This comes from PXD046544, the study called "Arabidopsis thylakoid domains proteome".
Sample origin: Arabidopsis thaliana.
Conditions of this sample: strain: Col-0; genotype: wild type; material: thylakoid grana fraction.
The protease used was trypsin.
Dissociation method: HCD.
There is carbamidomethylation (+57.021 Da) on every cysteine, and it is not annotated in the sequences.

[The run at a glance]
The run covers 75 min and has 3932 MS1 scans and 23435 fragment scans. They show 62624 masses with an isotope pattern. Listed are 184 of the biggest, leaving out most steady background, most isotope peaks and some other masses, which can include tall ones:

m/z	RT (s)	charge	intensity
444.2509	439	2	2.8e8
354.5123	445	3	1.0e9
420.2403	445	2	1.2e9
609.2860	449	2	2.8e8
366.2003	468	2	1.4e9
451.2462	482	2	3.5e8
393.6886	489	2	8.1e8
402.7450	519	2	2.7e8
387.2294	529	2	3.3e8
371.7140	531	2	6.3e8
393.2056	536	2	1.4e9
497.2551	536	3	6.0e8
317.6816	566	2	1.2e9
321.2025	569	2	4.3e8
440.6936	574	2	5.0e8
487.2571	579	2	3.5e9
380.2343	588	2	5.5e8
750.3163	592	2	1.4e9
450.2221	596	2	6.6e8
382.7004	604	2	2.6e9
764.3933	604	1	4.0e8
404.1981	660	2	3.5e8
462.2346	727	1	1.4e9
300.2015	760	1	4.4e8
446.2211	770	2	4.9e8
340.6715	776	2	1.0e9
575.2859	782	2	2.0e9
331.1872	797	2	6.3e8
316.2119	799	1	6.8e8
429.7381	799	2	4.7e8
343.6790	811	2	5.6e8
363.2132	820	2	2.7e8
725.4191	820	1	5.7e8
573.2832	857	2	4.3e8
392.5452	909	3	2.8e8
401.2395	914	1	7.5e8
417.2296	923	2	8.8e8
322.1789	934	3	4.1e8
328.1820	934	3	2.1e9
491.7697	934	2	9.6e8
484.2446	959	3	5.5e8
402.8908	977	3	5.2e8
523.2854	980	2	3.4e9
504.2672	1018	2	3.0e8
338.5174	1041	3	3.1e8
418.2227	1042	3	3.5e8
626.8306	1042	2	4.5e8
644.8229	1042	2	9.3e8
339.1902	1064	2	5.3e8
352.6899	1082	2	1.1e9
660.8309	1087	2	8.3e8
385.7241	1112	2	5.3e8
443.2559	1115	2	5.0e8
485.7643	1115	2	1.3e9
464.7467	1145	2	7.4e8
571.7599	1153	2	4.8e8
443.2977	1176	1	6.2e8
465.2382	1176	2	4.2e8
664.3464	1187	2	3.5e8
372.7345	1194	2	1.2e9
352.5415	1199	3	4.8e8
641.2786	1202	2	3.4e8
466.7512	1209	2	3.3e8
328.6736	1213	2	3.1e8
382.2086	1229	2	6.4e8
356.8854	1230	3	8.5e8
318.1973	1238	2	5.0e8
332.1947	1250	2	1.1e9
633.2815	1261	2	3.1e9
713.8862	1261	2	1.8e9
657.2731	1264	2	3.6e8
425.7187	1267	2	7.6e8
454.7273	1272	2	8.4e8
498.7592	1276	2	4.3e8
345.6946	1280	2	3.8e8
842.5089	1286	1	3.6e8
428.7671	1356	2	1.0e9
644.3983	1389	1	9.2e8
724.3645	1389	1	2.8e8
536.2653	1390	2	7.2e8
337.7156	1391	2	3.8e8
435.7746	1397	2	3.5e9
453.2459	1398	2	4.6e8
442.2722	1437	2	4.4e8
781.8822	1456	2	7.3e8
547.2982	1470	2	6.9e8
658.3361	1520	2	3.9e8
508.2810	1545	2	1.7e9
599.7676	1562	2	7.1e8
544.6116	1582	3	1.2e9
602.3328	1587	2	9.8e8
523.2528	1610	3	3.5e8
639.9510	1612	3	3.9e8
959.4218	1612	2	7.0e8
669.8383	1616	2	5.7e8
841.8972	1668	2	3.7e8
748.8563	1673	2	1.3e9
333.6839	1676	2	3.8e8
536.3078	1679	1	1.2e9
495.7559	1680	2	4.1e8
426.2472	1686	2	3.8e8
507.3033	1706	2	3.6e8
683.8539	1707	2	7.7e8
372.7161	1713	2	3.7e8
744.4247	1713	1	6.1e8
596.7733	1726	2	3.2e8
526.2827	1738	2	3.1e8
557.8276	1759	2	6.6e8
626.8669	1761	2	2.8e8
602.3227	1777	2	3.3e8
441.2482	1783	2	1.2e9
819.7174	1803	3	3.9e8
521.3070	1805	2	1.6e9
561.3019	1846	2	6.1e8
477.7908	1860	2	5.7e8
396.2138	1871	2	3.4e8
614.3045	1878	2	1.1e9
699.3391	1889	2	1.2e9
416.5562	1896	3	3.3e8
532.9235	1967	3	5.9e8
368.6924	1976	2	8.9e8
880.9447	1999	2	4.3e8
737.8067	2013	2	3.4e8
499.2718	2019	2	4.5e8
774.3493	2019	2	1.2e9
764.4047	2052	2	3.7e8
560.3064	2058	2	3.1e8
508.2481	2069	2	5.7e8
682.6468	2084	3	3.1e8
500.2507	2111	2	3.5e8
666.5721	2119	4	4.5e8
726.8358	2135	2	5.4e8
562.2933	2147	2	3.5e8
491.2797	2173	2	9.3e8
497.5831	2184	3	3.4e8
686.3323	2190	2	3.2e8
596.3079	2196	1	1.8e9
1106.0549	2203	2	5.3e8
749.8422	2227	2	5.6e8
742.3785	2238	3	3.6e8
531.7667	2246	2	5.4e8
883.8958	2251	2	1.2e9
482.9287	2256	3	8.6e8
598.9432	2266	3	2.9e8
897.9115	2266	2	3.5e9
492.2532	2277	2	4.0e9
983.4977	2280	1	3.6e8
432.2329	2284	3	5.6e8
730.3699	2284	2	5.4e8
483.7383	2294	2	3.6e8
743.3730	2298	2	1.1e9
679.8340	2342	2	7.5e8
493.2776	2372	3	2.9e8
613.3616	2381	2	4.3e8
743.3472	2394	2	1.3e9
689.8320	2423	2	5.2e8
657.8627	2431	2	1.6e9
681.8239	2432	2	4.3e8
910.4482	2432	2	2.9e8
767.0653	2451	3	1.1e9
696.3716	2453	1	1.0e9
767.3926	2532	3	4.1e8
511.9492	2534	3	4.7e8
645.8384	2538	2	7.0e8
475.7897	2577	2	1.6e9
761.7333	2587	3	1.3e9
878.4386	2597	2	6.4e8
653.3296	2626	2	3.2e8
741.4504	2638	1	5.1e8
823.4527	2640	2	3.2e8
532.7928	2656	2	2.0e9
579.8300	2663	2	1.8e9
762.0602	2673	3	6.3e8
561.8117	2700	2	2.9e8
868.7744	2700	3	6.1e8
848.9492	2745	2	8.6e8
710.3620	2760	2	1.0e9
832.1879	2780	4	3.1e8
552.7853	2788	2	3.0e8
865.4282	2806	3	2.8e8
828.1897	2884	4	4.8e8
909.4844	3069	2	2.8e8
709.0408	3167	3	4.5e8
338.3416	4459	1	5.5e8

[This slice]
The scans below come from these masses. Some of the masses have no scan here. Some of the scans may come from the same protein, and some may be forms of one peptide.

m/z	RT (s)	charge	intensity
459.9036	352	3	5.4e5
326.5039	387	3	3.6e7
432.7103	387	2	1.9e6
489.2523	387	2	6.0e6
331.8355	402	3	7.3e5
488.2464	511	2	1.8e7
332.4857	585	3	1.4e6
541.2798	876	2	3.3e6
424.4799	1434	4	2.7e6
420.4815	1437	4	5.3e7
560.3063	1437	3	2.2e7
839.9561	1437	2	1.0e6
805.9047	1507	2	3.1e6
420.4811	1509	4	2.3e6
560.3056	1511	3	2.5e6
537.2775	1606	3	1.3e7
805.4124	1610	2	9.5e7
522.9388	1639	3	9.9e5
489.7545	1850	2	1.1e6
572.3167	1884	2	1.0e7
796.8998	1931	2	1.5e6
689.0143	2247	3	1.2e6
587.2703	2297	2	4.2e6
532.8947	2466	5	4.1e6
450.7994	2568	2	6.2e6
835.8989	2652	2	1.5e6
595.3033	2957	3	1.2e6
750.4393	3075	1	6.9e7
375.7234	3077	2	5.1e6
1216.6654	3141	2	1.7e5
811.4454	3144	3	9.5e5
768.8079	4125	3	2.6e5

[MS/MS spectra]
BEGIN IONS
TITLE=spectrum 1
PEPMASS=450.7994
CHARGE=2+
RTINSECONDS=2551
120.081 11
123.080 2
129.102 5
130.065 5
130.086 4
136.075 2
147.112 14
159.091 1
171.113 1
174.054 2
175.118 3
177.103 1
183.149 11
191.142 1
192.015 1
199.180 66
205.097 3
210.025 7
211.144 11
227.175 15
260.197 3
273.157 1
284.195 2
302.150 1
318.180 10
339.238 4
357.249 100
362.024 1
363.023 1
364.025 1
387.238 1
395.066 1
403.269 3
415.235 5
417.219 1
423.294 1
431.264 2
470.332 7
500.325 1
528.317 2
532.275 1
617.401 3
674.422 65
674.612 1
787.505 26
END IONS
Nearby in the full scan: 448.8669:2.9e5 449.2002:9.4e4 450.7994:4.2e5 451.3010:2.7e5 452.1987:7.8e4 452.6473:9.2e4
Plausible peptides: {"ILGFIPIK": "99%"}
Peak labels: 357.249 y3, 199.180 a2, 674.422 y6, 787.505 y7, 227.175 b2, 147.112 y1, 120.081 imm(F), 211.144 int. IP, 183.149 int. IP-CO, 318.180 int. LGF, 470.332 y4, 129.102 y1-H2O, 415.235 int. GFIP, 130.086 y1-NH3, 339.238 y3-H2O, 205.097 int. GF, 260.197 y2, 403.269 a4, 617.401 y5, 284.195 b3, 431.264 b4, 171.113 int. LG, 177.103 int. GF-CO

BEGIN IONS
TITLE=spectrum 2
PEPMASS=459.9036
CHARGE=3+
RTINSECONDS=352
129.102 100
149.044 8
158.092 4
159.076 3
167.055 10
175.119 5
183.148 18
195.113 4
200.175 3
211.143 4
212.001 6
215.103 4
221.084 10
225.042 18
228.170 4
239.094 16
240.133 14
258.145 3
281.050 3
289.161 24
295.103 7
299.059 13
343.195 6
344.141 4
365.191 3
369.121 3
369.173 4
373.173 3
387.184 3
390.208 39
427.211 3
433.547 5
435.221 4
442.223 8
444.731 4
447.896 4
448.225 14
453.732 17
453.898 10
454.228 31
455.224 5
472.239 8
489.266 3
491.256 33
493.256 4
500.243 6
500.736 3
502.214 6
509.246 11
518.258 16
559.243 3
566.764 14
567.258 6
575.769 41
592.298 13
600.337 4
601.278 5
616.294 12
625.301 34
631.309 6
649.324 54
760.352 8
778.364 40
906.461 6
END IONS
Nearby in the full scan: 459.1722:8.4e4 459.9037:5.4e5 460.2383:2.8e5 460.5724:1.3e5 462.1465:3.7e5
Plausible peptides: {"KVDEKEGTTTGGR": "99%"}
Peak labels: 649.324 y7, 575.769 y11++, 778.364 y8, 390.208 y4, 625.301 y12++, 491.256 y5, 454.228 p-NH3+++, 289.161 y3, 453.732 y9++, 518.258 y10++, 240.133 int. EK-H2O, 566.764 y11-H2O++, 592.298 y6, 616.294 y12-H2O++, 509.246 y10-H2O++, 453.898 p-H2O+++, 760.352 y8-H2O, 472.239 b4, 343.195 b3, 502.214 int. DEKE, 567.258 y11-NH3++, 906.461 y9, 631.309 y7-H2O, 175.119 y1, 435.221 b8-H2O++, 344.141 int. VDE, 158.092 y1-NH3, 215.103 int. VD, 444.731 y9-H2O++, 600.337 b5, 369.173 int. EKE-H2O, 228.170 b2, 211.143 b2-NH3, 258.145 int. EK, 365.191 b6++, 159.076 int. GT, 373.173 int. DEK, 387.184 int. EKE, 200.175 a2

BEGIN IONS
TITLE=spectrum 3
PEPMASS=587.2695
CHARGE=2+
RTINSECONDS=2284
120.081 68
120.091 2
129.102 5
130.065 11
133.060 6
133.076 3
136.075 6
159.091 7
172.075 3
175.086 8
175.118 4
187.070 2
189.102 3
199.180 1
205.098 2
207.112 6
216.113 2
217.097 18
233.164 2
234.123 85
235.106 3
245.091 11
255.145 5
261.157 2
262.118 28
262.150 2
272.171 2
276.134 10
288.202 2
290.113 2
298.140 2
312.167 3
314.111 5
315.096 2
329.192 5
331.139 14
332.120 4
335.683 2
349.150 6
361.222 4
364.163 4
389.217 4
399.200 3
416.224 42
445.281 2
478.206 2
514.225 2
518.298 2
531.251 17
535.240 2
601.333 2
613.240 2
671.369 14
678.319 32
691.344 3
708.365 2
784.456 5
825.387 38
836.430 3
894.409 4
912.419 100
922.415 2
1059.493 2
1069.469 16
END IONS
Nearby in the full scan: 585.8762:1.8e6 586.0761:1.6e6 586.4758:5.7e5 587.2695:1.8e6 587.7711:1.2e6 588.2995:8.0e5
Plausible peptides: {"NFSFFDSGPR": "99%"}
Peak labels: 912.419 y8, 234.123 a2, 120.081 imm(F), 416.224 y4, 825.387 y7, 678.319 y6, 262.118 b2, 217.097 int. FS-H2O, 531.251 y5, 331.139 b3-H2O, 245.091 b2-NH3, 207.112 int. FS-CO, 349.150 b3, 255.145 y2-NH3, 329.192 y3, 175.118 y1, 894.409 y8-H2O, 332.120 b3-NH3, 312.167 y3-NH3, 235.106 int. FS, 399.200 y4-NH3, 1059.493 y9, 272.171 y2, 514.225 y5-NH3, 478.206 b4-H2O

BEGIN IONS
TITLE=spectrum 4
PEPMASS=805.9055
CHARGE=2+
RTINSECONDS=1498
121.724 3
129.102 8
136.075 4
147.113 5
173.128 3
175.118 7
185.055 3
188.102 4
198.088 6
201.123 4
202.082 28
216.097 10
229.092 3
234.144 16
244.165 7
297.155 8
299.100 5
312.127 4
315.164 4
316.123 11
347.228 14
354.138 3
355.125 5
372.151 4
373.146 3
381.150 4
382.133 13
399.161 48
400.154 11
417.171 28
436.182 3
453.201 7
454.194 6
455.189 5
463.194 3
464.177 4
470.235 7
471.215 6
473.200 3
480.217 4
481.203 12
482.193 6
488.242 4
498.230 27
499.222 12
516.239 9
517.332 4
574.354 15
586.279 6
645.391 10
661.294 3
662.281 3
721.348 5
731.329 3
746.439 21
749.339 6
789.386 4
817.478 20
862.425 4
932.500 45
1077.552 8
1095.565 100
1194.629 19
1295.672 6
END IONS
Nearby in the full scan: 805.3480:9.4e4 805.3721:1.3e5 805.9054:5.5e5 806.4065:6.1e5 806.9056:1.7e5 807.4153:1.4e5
Plausible peptides: {"SNNTVYN(deam)ATAGGIISK": "99%"}
Peak labels: 1095.565 y11, 399.161 b4-H2O, 932.500 y10, 202.082 b2, 417.171 b4, 498.230 b5-H2O, 746.439 y8, 817.478 y9, 1194.629 y12, 234.144 y2, 574.354 y6, 347.228 y3, 316.123 b3, 645.391 y7, 216.097 int. NT, 516.239 b5, 129.102 y1-H2O, 297.155 int. NTV-H2O, 1077.552 y11-H2O, 1295.672 y13, 198.088 int. NT-H2O, 147.113 y1, 299.100 b3-NH3, 488.242 a5, 517.332 y5, 315.164 int. NTV, 136.075 imm(Y), 201.123 int. TV, 188.102 int. NT-CO, 185.055 b2-NH3, 229.092 int. NN, 661.294 b6-H2O, 173.128 int. TV-CO, 662.281 b6-NH3

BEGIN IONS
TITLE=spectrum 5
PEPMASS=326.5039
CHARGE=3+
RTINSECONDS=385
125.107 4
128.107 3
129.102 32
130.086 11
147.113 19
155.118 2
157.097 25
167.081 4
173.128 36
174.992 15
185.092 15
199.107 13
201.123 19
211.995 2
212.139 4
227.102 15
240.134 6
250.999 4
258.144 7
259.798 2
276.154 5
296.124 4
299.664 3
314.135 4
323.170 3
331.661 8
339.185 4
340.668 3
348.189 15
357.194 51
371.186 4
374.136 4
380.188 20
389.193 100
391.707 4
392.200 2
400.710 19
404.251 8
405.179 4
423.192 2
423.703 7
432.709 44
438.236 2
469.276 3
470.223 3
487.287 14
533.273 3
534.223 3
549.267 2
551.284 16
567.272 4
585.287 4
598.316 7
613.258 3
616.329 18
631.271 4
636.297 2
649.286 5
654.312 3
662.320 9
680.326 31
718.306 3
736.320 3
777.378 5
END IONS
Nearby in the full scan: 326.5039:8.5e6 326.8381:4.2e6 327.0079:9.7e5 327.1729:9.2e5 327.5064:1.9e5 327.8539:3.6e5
Plausible peptides: {"ISPEM(ox)KEK": "99%"}
Peak labels: 389.193 y6++, 357.194 y6-CH4SO++, 432.709 y7++, 173.128 a2, 129.102 y1-H2O, 680.326 y5, 157.097 int. SP-CO, 380.188 y6-H2O++, 147.113 y1, 201.123 b2, 400.710 y7-CH4SO++, 616.329 y5-CH4SO, 551.284 y4, 185.092 int. SP, 227.102 int. PE, 487.287 y4-CH4SO, 199.107 int. PE-CO, 130.086 y1-NH3, 662.320 y5-H2O, 331.661 y5-H2O++, 404.251 y3, 423.703 y7-H2O++, 258.144 y2-H2O, 777.378 y6, 276.154 y2, 374.136 int. PEM(ox), 631.271 int. PEM(ox)KE, 405.179 int. EM(ox)K, 314.135 int. SPE, 167.081 int. SP-H2O, 296.124 int. SPE-H2O, 534.223 int. EM(ox)KE, 533.273 y4-H2O, 340.668 y5++, 259.798 y6+++

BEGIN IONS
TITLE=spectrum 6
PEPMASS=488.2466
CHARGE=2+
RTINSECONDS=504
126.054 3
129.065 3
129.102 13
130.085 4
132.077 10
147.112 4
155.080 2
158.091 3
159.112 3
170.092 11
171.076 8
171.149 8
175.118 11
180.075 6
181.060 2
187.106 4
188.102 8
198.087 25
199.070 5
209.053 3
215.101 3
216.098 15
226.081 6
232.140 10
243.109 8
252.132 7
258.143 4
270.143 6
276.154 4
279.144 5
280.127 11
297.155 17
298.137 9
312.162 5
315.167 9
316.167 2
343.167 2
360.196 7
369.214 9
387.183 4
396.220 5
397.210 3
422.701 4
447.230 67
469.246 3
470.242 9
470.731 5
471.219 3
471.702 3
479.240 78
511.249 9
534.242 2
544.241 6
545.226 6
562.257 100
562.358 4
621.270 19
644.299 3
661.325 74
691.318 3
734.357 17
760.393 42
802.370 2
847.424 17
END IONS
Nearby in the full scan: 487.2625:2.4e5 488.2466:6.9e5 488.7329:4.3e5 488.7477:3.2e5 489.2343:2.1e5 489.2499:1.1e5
Plausible peptides: {"QSP(ox)SEQRK": "65%"}
Peak labels: 479.240 p-H2O++, 760.393 y6, 198.087 b2-H2O, 847.424 y7, 216.098 b2, 129.102 y1-H2O, 315.167 y5-H2O++, 188.102 a2, 199.070 b2-NH3, 130.085 y1-NH3, 147.112 y1

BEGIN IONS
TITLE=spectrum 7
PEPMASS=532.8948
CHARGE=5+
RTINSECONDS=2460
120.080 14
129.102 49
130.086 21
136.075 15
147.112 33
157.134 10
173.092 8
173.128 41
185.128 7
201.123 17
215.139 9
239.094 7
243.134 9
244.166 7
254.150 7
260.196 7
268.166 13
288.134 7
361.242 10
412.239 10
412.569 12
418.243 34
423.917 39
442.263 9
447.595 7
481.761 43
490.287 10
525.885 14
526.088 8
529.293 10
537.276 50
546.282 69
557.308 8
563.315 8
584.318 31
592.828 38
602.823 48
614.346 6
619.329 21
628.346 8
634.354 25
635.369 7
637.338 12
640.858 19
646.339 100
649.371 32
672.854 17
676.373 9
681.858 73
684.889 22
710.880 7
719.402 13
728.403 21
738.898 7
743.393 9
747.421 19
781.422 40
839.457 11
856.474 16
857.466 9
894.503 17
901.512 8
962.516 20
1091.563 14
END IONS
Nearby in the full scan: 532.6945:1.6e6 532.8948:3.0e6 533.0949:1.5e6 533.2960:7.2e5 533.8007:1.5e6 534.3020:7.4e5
Plausible peptides: unassigned

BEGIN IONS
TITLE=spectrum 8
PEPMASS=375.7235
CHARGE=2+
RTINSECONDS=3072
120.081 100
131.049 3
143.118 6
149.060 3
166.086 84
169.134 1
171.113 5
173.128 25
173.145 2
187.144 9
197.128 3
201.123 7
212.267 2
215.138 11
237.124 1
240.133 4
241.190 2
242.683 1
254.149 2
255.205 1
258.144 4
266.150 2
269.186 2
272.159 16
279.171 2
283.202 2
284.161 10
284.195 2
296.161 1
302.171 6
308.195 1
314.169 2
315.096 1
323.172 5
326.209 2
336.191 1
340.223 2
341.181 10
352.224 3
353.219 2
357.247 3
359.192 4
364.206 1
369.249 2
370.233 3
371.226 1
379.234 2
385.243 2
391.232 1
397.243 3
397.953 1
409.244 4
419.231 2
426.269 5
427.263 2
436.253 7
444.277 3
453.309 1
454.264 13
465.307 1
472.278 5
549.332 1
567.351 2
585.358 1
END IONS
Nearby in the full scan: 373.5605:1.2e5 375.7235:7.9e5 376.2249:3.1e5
Plausible peptides: {"SLTLGLF": "85%"}
Peak labels: 120.081 imm(F), 166.086 y1, 173.128 a2, 272.159 int. TLG, 454.264 b5-H2O, 215.138 int. LT, 284.161 b3-H2O, 187.144 int. LT-CO, 201.123 b2, 302.171 b3, 143.118 int. LG-CO, 472.278 b5, 171.113 int. LG, 197.128 int. LT-H2O, 397.243 b4-H2O, 254.149 int. TLG-H2O, 567.351 b6-H2O, 279.171 y2, 385.243 int. LTLG, 284.195 int. LGL, 336.191 y3, 585.358 b6

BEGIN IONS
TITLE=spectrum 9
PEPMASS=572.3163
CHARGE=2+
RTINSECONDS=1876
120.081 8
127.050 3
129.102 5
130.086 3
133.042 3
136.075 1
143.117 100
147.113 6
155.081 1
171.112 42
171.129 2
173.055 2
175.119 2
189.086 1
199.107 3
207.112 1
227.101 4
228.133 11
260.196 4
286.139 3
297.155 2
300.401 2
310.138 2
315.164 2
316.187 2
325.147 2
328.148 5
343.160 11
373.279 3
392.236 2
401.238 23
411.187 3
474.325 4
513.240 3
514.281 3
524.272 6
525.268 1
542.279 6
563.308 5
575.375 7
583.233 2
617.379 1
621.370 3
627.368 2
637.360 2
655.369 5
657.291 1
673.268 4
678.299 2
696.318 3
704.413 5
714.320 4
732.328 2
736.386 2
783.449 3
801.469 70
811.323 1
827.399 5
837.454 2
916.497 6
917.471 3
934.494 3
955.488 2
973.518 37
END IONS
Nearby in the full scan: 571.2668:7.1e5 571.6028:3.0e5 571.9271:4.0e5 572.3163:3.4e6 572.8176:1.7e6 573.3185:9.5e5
Plausible peptides: {"GLGDPETTLLK": "99%"}
Peak labels: 143.117 a2, 801.469 y7, 171.112 b2, 973.518 y9, 401.238 y7++, 228.133 b3, 343.160 b4, 575.375 y5, 916.497 y8, 147.113 y1, 542.279 int. PETTL, 129.102 y1-H2O, 328.148 int. PET, 563.308 p-H2O++, 704.413 y6, 227.101 int. PE, 260.196 y2, 474.325 y4, 373.279 y3, 130.086 y1-NH3, 286.139 int. LGD, 199.107 int. PE-CO, 310.138 int. PET-H2O, 392.236 y7-H2O++, 315.164 a4, 173.055 int. GD, 325.147 b4-H2O, 316.187 int. TTL

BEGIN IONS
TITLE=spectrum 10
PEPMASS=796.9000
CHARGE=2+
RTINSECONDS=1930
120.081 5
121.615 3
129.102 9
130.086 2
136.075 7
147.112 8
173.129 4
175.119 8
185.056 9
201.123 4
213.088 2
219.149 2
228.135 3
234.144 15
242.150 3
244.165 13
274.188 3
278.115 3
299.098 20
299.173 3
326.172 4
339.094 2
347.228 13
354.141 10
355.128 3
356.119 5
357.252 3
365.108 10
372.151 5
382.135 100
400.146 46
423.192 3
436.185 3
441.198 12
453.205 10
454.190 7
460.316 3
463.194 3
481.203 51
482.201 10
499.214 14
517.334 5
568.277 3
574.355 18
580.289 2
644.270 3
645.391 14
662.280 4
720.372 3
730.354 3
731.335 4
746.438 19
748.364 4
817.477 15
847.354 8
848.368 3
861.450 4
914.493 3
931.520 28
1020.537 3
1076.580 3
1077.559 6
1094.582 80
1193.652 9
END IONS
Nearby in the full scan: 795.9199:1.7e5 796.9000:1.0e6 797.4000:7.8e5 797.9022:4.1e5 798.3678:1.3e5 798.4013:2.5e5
Against scan 4, this peptide measures about 18.01 Da lighter. Recurring here: that scan's y1, y2, y3, y5, y6, y7, y8 and y9.
Plausible peptides: {"SN(-nh3)NTVYNATAGGIISK": "55%", "SNN(-nh3)TVYNATAGGIISK": "15%"}
These differ only in where the modification sits.
Peak labels for the leading candidate: 382.135 b4-H2O, 1094.582 y11, 481.203 b5-H2O, 400.146 b4, 931.520 y10, 299.098 b3, 746.438 y8, 574.355 y6, 817.477 y9, 234.144 y2, 499.214 b5, 645.391 y7, 347.228 y3, 1193.652 y12, 129.102 y1-H2O, 185.056 b2, 847.354 b8, 147.112 y1, 136.075 imm(Y), 1077.559 y11-NH3, 372.151 a4, 517.334 y5, 662.280 b6, 201.123 int. TV, 173.129 int. TV-CO, 460.316 y4, 278.115 int. YN, 1076.580 y11-H2O, 228.135 int. GGI, 914.493 y10-NH3, 299.173 int. AGGI, 644.270 b6-H2O, 130.086 y1-NH3

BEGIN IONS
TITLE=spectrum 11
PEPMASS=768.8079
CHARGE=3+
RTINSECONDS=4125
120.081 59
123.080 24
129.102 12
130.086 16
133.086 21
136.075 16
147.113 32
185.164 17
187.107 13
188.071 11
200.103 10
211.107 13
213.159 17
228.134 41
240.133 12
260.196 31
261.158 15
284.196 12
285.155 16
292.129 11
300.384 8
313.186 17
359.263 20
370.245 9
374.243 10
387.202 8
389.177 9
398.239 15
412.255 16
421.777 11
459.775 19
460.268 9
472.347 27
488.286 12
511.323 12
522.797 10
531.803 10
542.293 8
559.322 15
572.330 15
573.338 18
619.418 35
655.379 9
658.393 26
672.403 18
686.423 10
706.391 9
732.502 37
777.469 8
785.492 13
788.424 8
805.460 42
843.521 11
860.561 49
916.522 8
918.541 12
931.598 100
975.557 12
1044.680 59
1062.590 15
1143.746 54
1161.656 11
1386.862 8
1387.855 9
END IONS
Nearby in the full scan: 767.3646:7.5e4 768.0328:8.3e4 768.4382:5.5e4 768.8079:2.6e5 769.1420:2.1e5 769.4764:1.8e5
Plausible peptides: {"VQGLLFFLGSVVLAQIFLVLK": "99%"}
Peak labels: 931.598 y8, 1044.680 y9, 120.081 imm(F), 1143.746 y10, 860.561 y7, 805.460 b7, 228.134 b2, 732.502 y6, 619.418 y5, 147.113 y1, 260.196 y2, 472.347 y4, 658.393 b6, 359.263 y3, 213.159 int. VL, 185.164 int. VL-CO, 313.186 int. LAQ, 412.255 int. QGLL, 285.155 b3, 130.086 y1-NH3, 398.239 b4, 261.158 int. LF, 1062.590 b10, 211.107 b2-NH3, 187.107 int. SV, 284.196 int. GLL, 511.323 b5, 975.557 b9, 918.541 b8, 129.102 y1-H2O, 843.521 y7-NH3, 1161.656 b11, 374.243 int. LLF, 200.103 int. AQ, 1387.855 y13 iso1, 370.245 a4, 777.469 a7, 788.424 b7-NH3, 1386.862 y13

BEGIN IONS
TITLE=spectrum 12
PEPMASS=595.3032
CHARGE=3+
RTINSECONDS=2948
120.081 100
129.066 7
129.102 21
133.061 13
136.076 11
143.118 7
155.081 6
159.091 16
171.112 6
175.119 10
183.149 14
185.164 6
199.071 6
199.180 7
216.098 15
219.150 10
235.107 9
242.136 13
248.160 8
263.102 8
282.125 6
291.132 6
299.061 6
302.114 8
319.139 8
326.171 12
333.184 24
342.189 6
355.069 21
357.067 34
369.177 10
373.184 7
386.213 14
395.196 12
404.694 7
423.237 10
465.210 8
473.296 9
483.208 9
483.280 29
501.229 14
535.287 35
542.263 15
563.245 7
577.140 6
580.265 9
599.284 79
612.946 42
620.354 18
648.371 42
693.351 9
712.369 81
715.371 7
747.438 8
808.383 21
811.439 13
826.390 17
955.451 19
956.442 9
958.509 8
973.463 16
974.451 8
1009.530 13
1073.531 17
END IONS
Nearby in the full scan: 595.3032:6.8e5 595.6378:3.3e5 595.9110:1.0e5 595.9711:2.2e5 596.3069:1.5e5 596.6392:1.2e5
Plausible peptides: {"EEKNPIDFVLGFM(ox)TK": "99%"}
Peak labels: 120.081 imm(F), 712.369 y6, 599.284 y5, 648.371 y6-CH4SO, 535.287 y5-CH4SO, 808.383 b7-H2O, 129.102 y1-H2O, 955.451 b8-H2O, 826.390 b7, 1073.531 y9, 973.463 b8, 542.263 y4, 501.229 b4, 811.439 y7, 1009.530 y9-CH4SO, 395.196 y3, 326.171 int. PID, 369.177 b3-H2O, 956.442 b8-NH3, 235.107 int. DF-CO, 693.351 b6-H2O, 248.160 y2, 263.102 int. DF, 747.438 y7-CH4SO, 958.509 y8, 143.118 int. LG-CO, 404.694 b7-H2O++, 291.132 b5-NH3++, 171.112 int. LG

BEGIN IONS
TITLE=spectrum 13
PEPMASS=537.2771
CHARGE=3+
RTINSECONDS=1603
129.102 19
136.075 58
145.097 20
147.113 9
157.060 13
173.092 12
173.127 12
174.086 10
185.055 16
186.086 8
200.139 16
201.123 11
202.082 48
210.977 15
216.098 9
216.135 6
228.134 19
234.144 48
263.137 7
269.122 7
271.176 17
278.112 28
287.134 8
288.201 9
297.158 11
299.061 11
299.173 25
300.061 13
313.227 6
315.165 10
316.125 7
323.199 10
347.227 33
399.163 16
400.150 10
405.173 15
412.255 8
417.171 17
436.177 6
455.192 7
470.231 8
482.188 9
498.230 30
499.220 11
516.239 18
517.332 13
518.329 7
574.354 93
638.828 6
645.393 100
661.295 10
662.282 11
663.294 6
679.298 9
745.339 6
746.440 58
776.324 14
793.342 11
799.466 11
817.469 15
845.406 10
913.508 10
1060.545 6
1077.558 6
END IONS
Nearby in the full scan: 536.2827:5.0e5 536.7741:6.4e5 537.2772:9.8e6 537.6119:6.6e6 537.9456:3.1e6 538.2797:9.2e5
Compared with scan 4, the neutral mass is about 0.99 Da lighter. The peaks in common include that scan's y1, y2, y3, y5, y6, y7, y8 and y9.
Plausible peptides: {"SNNTVYNATAGGIISK": "99%"}
Peak labels: 645.393 y7, 574.354 y6, 746.440 y8, 136.075 imm(Y), 202.082 b2, 234.144 y2, 347.227 y3, 498.230 b5-H2O, 278.112 int. YN, 299.173 int. AGGI, 145.097 int. AT-CO, 228.134 int. GGI, 129.102 y1-H2O, 516.239 b5, 417.171 b4, 185.055 b2-NH3, 399.163 b4-H2O, 817.469 y9, 776.324 b7-NH3, 517.332 y5, 173.092 int. AT, 173.127 int. TV-CO, 201.123 int. TV, 799.466 y9-H2O, 793.342 b7, 662.282 b6-NH3, 315.165 int. NTV, 661.295 b6-H2O, 400.150 b4-NH3, 323.199 y7++, 913.508 y10-H2O, 174.086 a2, 147.113 y1, 216.098 int. NT, 679.298 b6, 287.134 int. NAT, 186.086 int. NA, 269.122 int. NAT-H2O, 263.137 int. VY, 316.125 b3, 1077.558 y11-NH3, 216.135 y2-H2O

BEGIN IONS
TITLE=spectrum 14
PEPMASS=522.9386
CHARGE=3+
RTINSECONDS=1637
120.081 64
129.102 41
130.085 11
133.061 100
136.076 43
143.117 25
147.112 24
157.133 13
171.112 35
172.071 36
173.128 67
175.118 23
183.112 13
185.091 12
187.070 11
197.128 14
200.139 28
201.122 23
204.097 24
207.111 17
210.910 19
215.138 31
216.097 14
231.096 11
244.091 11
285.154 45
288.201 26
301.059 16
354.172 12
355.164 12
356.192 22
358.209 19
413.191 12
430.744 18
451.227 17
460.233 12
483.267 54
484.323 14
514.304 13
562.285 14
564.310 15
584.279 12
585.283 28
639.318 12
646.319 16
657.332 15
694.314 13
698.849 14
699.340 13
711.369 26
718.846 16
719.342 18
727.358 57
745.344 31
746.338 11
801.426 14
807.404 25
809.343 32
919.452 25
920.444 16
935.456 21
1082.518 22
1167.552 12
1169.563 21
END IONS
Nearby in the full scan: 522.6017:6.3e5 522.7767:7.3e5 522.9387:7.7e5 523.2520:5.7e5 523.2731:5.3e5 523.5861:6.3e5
Plausible peptides: not identified

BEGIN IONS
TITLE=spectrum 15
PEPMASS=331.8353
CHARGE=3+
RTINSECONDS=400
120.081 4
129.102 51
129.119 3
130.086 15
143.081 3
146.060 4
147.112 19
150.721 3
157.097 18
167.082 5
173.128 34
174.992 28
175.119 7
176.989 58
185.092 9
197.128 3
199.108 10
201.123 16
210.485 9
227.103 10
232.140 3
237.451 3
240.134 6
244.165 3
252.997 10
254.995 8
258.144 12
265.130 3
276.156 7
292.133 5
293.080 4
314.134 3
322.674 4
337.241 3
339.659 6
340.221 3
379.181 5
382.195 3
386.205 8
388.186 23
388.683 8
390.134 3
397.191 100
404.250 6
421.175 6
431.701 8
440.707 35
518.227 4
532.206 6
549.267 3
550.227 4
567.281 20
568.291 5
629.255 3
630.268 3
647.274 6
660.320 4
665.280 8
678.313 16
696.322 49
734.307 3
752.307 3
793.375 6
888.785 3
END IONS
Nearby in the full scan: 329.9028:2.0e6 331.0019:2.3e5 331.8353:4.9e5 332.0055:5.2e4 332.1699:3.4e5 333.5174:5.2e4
Compared with scan 5, the neutral mass is about 15.99 Da heavier. Recurring here: scan 5's b2, y1, y2 and y3. Shifted by that mass, divided by the ion's charge: scan 5's y4 to 567.281, y5 to 696.322, y6 to 793.375, y6++ to 397.191, y6+++ to 265.130.
Plausible peptides: {"ISPEM(diox)KEK": "90%"}
Peak labels: 397.191 y6++, 129.102 y1-H2O, 696.322 y5, 440.707 y7++, 173.128 a2, 388.186 y6-H2O++, 567.281 y4, 147.112 y1, 157.097 int. SP-CO, 201.123 b2, 678.313 y5-H2O, 130.086 y1-NH3, 258.144 y2-H2O, 227.103 int. PE, 199.108 int. PE-CO, 185.092 int. SP, 431.701 y7-H2O++, 276.156 y2, 647.274 int. PEM(diox)KE, 793.375 y6, 404.250 y3, 339.659 y5-H2O++, 421.175 int. EM(diox)K, 167.082 int. SP-H2O, 292.133 int. M(diox)K, 518.227 int. PEM(diox)K, 293.080 int. EM(diox), 314.134 int. SPE, 390.134 int. PEM(diox), 549.267 y4-H2O, 265.130 y6+++

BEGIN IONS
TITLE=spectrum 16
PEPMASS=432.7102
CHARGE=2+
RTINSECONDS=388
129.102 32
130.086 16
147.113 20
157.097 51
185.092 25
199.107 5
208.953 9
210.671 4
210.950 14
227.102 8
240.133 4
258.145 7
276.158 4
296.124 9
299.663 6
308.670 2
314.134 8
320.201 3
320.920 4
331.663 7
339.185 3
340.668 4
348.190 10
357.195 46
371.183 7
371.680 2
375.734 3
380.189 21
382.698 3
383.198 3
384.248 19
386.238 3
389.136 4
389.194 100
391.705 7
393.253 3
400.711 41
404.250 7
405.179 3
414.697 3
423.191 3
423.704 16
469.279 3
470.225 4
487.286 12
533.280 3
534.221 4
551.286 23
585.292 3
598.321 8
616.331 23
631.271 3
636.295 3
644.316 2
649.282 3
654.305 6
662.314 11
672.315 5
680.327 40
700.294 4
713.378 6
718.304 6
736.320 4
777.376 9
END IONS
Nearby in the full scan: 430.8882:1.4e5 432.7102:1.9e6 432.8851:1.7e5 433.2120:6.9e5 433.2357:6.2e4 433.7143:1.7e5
Against scan 5, the neutral mass is about 113.08 Da lighter. The two peak together, so the shorter may have broken off the longer in the ion source. The peaks in common include scan 5's y1, y2, y3, y4, y5, y5++, y6 and y6++.
Plausible peptides: {"SPEM(ox)KEK": "99%"}
Peak labels: 389.194 y6++, 157.097 a2, 357.195 y6-CH4SO++, 400.711 p-CH4SO++, 680.327 y5, 129.102 y1-H2O, 185.092 b2, 616.331 y5-CH4SO, 551.286 y4, 380.189 y6-H2O++, 147.113 y1, 423.704 p-H2O++, 130.086 y1-NH3, 487.286 y4-CH4SO, 662.314 y5-H2O, 296.124 b3-H2O, 777.376 y6, 227.102 int. PE, 314.134 b3, 404.250 y3, 258.145 y2-H2O, 331.663 y5-H2O++, 713.378 y6-CH4SO, 718.304 b6, 654.305 b6-CH4SO, 199.107 int. PE-CO, 340.668 y5++, 534.221 int. EM(ox)KE, 700.294 b6-H2O, 276.158 y2, 386.238 y3-H2O, 631.271 int. PEM(ox)KE, 405.179 int. EM(ox)K, 533.280 y4-H2O, 308.670 y5-CH4SO++

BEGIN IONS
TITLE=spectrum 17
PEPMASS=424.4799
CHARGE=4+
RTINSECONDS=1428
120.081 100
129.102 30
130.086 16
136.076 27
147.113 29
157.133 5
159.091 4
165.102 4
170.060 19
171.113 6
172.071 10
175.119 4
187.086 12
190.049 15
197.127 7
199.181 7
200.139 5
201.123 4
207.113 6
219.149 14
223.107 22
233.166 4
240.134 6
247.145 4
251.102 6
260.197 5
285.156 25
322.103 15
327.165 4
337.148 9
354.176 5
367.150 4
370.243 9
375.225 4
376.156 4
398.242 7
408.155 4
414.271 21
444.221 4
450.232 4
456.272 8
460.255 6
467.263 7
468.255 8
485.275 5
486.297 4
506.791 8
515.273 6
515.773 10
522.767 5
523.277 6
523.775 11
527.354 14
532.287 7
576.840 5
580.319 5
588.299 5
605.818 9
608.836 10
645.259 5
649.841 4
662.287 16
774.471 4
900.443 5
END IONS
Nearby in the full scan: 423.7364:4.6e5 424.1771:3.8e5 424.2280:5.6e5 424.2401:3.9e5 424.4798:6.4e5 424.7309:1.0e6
Plausible peptides: {"IGNLSFQNYRP(ox)NKK": "50%"}
Peak labels: 120.081 imm(F), 129.102 y1-H2O, 147.113 y1, 136.076 imm(Y), 285.156 b3, 130.086 y1-NH3, 523.775 y8-NH3++, 370.243 a4, 605.818 y9++, 468.255 y7++, 398.242 b4, 532.287 y8++, 467.263 b5-H2O, 171.113 b2, 485.275 b5, 588.299 b10-H2O++

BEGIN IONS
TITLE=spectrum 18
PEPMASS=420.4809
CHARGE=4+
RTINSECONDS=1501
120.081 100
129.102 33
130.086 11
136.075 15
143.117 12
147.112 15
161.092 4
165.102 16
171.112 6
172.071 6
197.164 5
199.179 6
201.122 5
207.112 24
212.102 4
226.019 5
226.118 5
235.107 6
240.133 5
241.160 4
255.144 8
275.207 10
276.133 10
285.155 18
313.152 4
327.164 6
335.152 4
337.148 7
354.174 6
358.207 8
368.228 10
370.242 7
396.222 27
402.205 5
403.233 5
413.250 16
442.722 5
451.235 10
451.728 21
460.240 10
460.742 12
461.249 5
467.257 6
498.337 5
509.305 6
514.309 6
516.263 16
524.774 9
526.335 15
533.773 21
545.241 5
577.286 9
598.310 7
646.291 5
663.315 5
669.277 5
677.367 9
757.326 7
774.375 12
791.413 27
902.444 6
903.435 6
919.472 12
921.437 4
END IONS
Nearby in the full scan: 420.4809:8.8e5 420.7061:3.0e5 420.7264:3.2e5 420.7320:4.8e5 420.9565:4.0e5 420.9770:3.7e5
Plausible peptides: {"KIGNLSFQNYRPNK": "99%"}
Peak labels: 120.081 imm(F), 129.102 y1-H2O, 791.413 y6, 396.222 b4-NH3, 207.112 int. SF-CO, 533.773 y8++, 451.728 y7-NH3++, 285.155 int. IGN, 413.250 b4, 136.075 imm(Y), 526.335 b5, 147.112 y1, 143.117 int. IG-CO, 919.472 y7, 460.742 y7++ iso1, 130.086 y1-NH3, 460.240 y7++, 276.133 int. FQ, 677.367 y5, 577.286 y9++, 358.207 y3, 509.305 b5-NH3, 902.444 y7-NH3, 171.112 int. IG, 172.071 int. GN, 235.107 int. SF, 514.309 y4, 201.122 int. LS, 498.337 a5, 212.102 int. PN

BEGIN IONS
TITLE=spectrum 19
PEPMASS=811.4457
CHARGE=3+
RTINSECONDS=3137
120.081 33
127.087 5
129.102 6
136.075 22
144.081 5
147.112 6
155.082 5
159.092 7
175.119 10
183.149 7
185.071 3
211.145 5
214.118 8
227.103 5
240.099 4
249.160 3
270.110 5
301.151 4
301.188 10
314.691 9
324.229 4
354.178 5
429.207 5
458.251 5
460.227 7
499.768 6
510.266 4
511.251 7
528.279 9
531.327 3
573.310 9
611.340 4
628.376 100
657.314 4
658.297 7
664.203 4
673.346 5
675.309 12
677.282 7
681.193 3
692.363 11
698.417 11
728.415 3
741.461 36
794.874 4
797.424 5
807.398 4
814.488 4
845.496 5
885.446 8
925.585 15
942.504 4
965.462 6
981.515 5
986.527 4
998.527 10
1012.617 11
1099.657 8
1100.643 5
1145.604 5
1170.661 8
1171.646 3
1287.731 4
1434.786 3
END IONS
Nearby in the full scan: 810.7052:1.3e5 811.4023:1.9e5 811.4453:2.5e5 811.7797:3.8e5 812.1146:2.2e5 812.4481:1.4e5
Plausible peptides: {"VNSAGVM(ox)PIIFSTSSLALPATLAR": "99%"}
Peak labels: 628.376 y6, 741.461 y7, 120.081 imm(F), 925.585 y9, 675.309 b7, 1012.617 y10, 998.527 b10, 175.119 y1, 528.279 b6, 314.691 y6++, 1099.657 y11, 214.118 b2, 885.446 b9, 183.149 int. PI-CO, 658.297 b7-NH3, 511.251 b6-NH3, 429.207 b5, 1145.604 b11, 211.145 int. PI, 981.515 b10-NH3, 354.178 b4-H2O, 657.314 b7-H2O, 1287.731 y13, 510.266 b6-H2O, 301.151 b3, 324.229 int. PII, 611.340 y6-NH3, 1434.786 y14, 531.327 y5

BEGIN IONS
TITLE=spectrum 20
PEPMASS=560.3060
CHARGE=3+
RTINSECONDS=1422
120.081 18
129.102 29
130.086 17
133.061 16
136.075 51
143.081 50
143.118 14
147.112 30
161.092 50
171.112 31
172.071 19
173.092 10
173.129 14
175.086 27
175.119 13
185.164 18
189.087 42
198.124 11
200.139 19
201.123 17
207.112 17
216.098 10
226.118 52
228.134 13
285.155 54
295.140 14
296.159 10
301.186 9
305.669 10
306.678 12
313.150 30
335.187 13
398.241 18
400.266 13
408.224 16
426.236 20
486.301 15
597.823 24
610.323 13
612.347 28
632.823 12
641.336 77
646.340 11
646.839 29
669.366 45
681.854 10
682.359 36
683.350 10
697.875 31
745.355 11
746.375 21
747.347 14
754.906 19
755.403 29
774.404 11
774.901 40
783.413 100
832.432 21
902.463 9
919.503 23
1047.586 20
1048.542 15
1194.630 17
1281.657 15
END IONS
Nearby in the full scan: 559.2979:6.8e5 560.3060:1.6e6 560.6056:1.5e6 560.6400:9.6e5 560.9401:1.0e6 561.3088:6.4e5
Plausible peptides: {"IGNLSFQNYRPNKK": "99%"}
Peak labels: 783.413 y13++, 641.336 y10++, 285.155 b3, 136.075 imm(Y), 774.901 y13-NH3++, 697.875 y11++, 171.112 b2, 147.112 y1, 129.102 y1-H2O, 755.403 y12++ iso1, 597.823 y9++, 919.503 y7, 746.375 y12-NH3++, 1047.586 y8, 200.139 int. NL-CO, 172.071 int. GN, 754.906 y12++, 398.241 b4, 120.081 imm(F), 130.086 y1-NH3, 201.123 int. LS, 1194.630 y9, 1281.657 y10, 486.301 y4, 143.118 a2, 173.129 int. LS-CO, 228.134 int. NL, 632.823 y10-NH3++, 774.404 y13-H2O++

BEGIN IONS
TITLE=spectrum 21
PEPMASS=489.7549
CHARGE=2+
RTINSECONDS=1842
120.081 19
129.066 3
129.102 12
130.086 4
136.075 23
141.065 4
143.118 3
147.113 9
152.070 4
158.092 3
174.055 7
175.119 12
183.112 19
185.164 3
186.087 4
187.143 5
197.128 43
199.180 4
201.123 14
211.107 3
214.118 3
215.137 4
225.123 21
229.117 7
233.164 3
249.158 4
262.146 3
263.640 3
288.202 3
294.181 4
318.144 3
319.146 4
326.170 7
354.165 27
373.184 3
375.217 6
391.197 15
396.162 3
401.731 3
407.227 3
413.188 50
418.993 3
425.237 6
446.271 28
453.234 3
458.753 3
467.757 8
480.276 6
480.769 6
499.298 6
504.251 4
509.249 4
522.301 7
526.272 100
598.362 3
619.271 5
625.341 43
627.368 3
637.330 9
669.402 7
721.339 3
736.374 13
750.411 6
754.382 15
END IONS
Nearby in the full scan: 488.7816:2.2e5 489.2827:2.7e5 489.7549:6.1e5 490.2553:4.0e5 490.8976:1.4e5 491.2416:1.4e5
Plausible peptides: unknown

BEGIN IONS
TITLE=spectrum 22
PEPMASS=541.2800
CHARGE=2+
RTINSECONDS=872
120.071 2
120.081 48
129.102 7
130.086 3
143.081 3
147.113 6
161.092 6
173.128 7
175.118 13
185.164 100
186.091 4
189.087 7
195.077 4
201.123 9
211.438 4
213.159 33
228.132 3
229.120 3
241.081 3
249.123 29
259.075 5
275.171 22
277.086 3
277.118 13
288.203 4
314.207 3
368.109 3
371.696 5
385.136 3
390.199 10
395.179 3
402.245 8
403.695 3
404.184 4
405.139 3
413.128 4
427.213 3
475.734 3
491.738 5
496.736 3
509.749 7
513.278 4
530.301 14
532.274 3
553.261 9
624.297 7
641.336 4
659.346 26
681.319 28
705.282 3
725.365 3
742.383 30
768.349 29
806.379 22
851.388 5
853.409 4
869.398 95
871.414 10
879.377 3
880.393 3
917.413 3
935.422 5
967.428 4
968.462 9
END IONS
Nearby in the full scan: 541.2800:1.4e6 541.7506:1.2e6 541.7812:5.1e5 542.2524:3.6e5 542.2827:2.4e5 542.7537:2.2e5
Plausible peptides: {"LVTSGAYDGAK": "99%"}
Peak labels: 185.164 a2, 869.398 y9, 213.159 b2, 768.349 y8, 681.319 y7, 275.171 y3, 390.199 y4, 553.261 y5, 201.123 y2-NH3, 968.462 y10, 189.087 int. TS, 624.297 y6, 129.102 y1-H2O, 147.113 y1, 161.092 int. TS-CO, 851.388 y9-H2O, 532.274 p-H2O++, 130.086 y1-NH3, 314.207 b3, 475.734 y10-H2O++
Apparently also in the isolation window: FEM(ox)EQNLR, charge 2, m/z 541.75; its peaks: 175.118 y1, 277.118 b2, 288.203 y2, 402.245 y3, 530.301 y4, 659.346 y5, 806.379 y6, 935.422 y7

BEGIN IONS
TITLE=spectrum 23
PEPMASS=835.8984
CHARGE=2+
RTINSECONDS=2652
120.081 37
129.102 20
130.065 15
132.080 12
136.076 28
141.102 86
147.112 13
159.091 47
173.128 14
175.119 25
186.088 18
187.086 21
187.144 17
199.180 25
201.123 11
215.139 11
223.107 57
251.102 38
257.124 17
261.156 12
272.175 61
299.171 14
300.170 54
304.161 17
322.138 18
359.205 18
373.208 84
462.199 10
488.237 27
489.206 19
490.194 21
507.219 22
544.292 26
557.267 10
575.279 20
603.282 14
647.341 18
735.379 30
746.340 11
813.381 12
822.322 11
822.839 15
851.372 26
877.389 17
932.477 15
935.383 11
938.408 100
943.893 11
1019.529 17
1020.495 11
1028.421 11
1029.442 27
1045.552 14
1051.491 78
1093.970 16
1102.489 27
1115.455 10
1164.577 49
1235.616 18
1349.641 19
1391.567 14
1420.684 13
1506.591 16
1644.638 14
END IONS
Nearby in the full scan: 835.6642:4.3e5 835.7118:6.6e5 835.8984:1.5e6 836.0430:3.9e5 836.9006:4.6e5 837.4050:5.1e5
Plausible peptides: {"SYANALISSFEDPEK": "99%"}
Peak labels: 938.408 y8, 373.208 y3, 1051.491 y9, 223.107 a2, 1164.577 y10, 251.102 b2, 120.081 imm(F), 136.076 imm(Y), 488.237 y4, 851.372 y7, 507.219 b5, 490.194 b5-NH3, 129.102 y1-H2O, 489.206 b5-H2O, 1235.616 y11, 186.088 int. AN, 322.138 b3, 257.124 int. ANA, 173.128 int. IS-CO, 603.282 b6-NH3, 299.171 int. NAL, 1420.684 y13, 147.112 y1, 201.123 int. IS, 746.340 y6-H2O

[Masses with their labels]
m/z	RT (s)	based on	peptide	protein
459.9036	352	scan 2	KVDEKEGTTTGGR	F13I12.120
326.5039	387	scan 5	ISPEM(ox)KEK	petA
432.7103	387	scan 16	SPEM(ox)KEK	petA
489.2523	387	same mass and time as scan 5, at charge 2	ISPEM(ox)KEK	petA
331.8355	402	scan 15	ISPEM(diox)KEK	petA
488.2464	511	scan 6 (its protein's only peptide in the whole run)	QSP(ox)SEQRK (uncertain)	Transmembrane protein (A0A654GEA5), if the peptide is right (rests on one peptide)
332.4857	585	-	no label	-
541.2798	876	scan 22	LVTSGAYDGAK	CYP37
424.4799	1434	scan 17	IGNLSFQNYRP(ox)NKK (uncertain)	petA, if the peptide is right
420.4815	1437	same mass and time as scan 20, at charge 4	IGNLSFQNYRPNKK	petA
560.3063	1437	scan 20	IGNLSFQNYRPNKK	petA
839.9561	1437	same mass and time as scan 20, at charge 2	IGNLSFQNYRPNKK	petA
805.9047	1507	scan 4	SNNTVYN(deam)ATAGGIISK	petA
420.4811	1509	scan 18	KIGNLSFQNYRPNK	petA
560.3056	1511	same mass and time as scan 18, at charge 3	KIGNLSFQNYRPNK	petA
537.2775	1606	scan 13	SNNTVYNATAGGIISK	petA
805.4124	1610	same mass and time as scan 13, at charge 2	SNNTVYNATAGGIISK	petA
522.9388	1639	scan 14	no label	-
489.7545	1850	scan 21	no label	-
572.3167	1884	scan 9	GLGDPETTLLK	ndhN
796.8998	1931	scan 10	SN(-nh3)NTVYNATAGGIISK (uncertain)	petA, if the peptide is right
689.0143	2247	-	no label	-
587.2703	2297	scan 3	NFSFFDSGPR	ndhD
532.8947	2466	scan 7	no label	-
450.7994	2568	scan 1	ILGFIPIK	PAP4
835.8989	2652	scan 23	SYANALISSFEDPEK	VIPP1
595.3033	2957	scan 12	EEKNPIDFVLGFM(ox)TK	F13I12.120
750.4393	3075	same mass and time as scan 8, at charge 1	SLTLGLF	petD
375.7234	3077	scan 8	SLTLGLF	petD
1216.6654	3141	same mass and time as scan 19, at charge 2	VNSAGVM(ox)PIIFSTSSLALPATLAR	SCY1
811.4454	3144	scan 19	VNSAGVM(ox)PIIFSTSSLALPATLAR	SCY1
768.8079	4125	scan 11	VQGLLFFLGSVVLAQIFLVLK	petA

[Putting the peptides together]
- Scans 2 and 12: 2 peptides of Thylakoid soluble phosphoprotein (F13I12.120, Q9SD66). These scans cover residues 30-44 and 57-69 of its 100 residues.
- Scans 4, 5, 11, 13, 15, 16, 18 and 20: 6 peptides of Cytochrome f (petA, P56771). These scans cover residues 124-145, 201-216 and 286-306 of its 320 residues. Scans 10 and 17 may belong here too.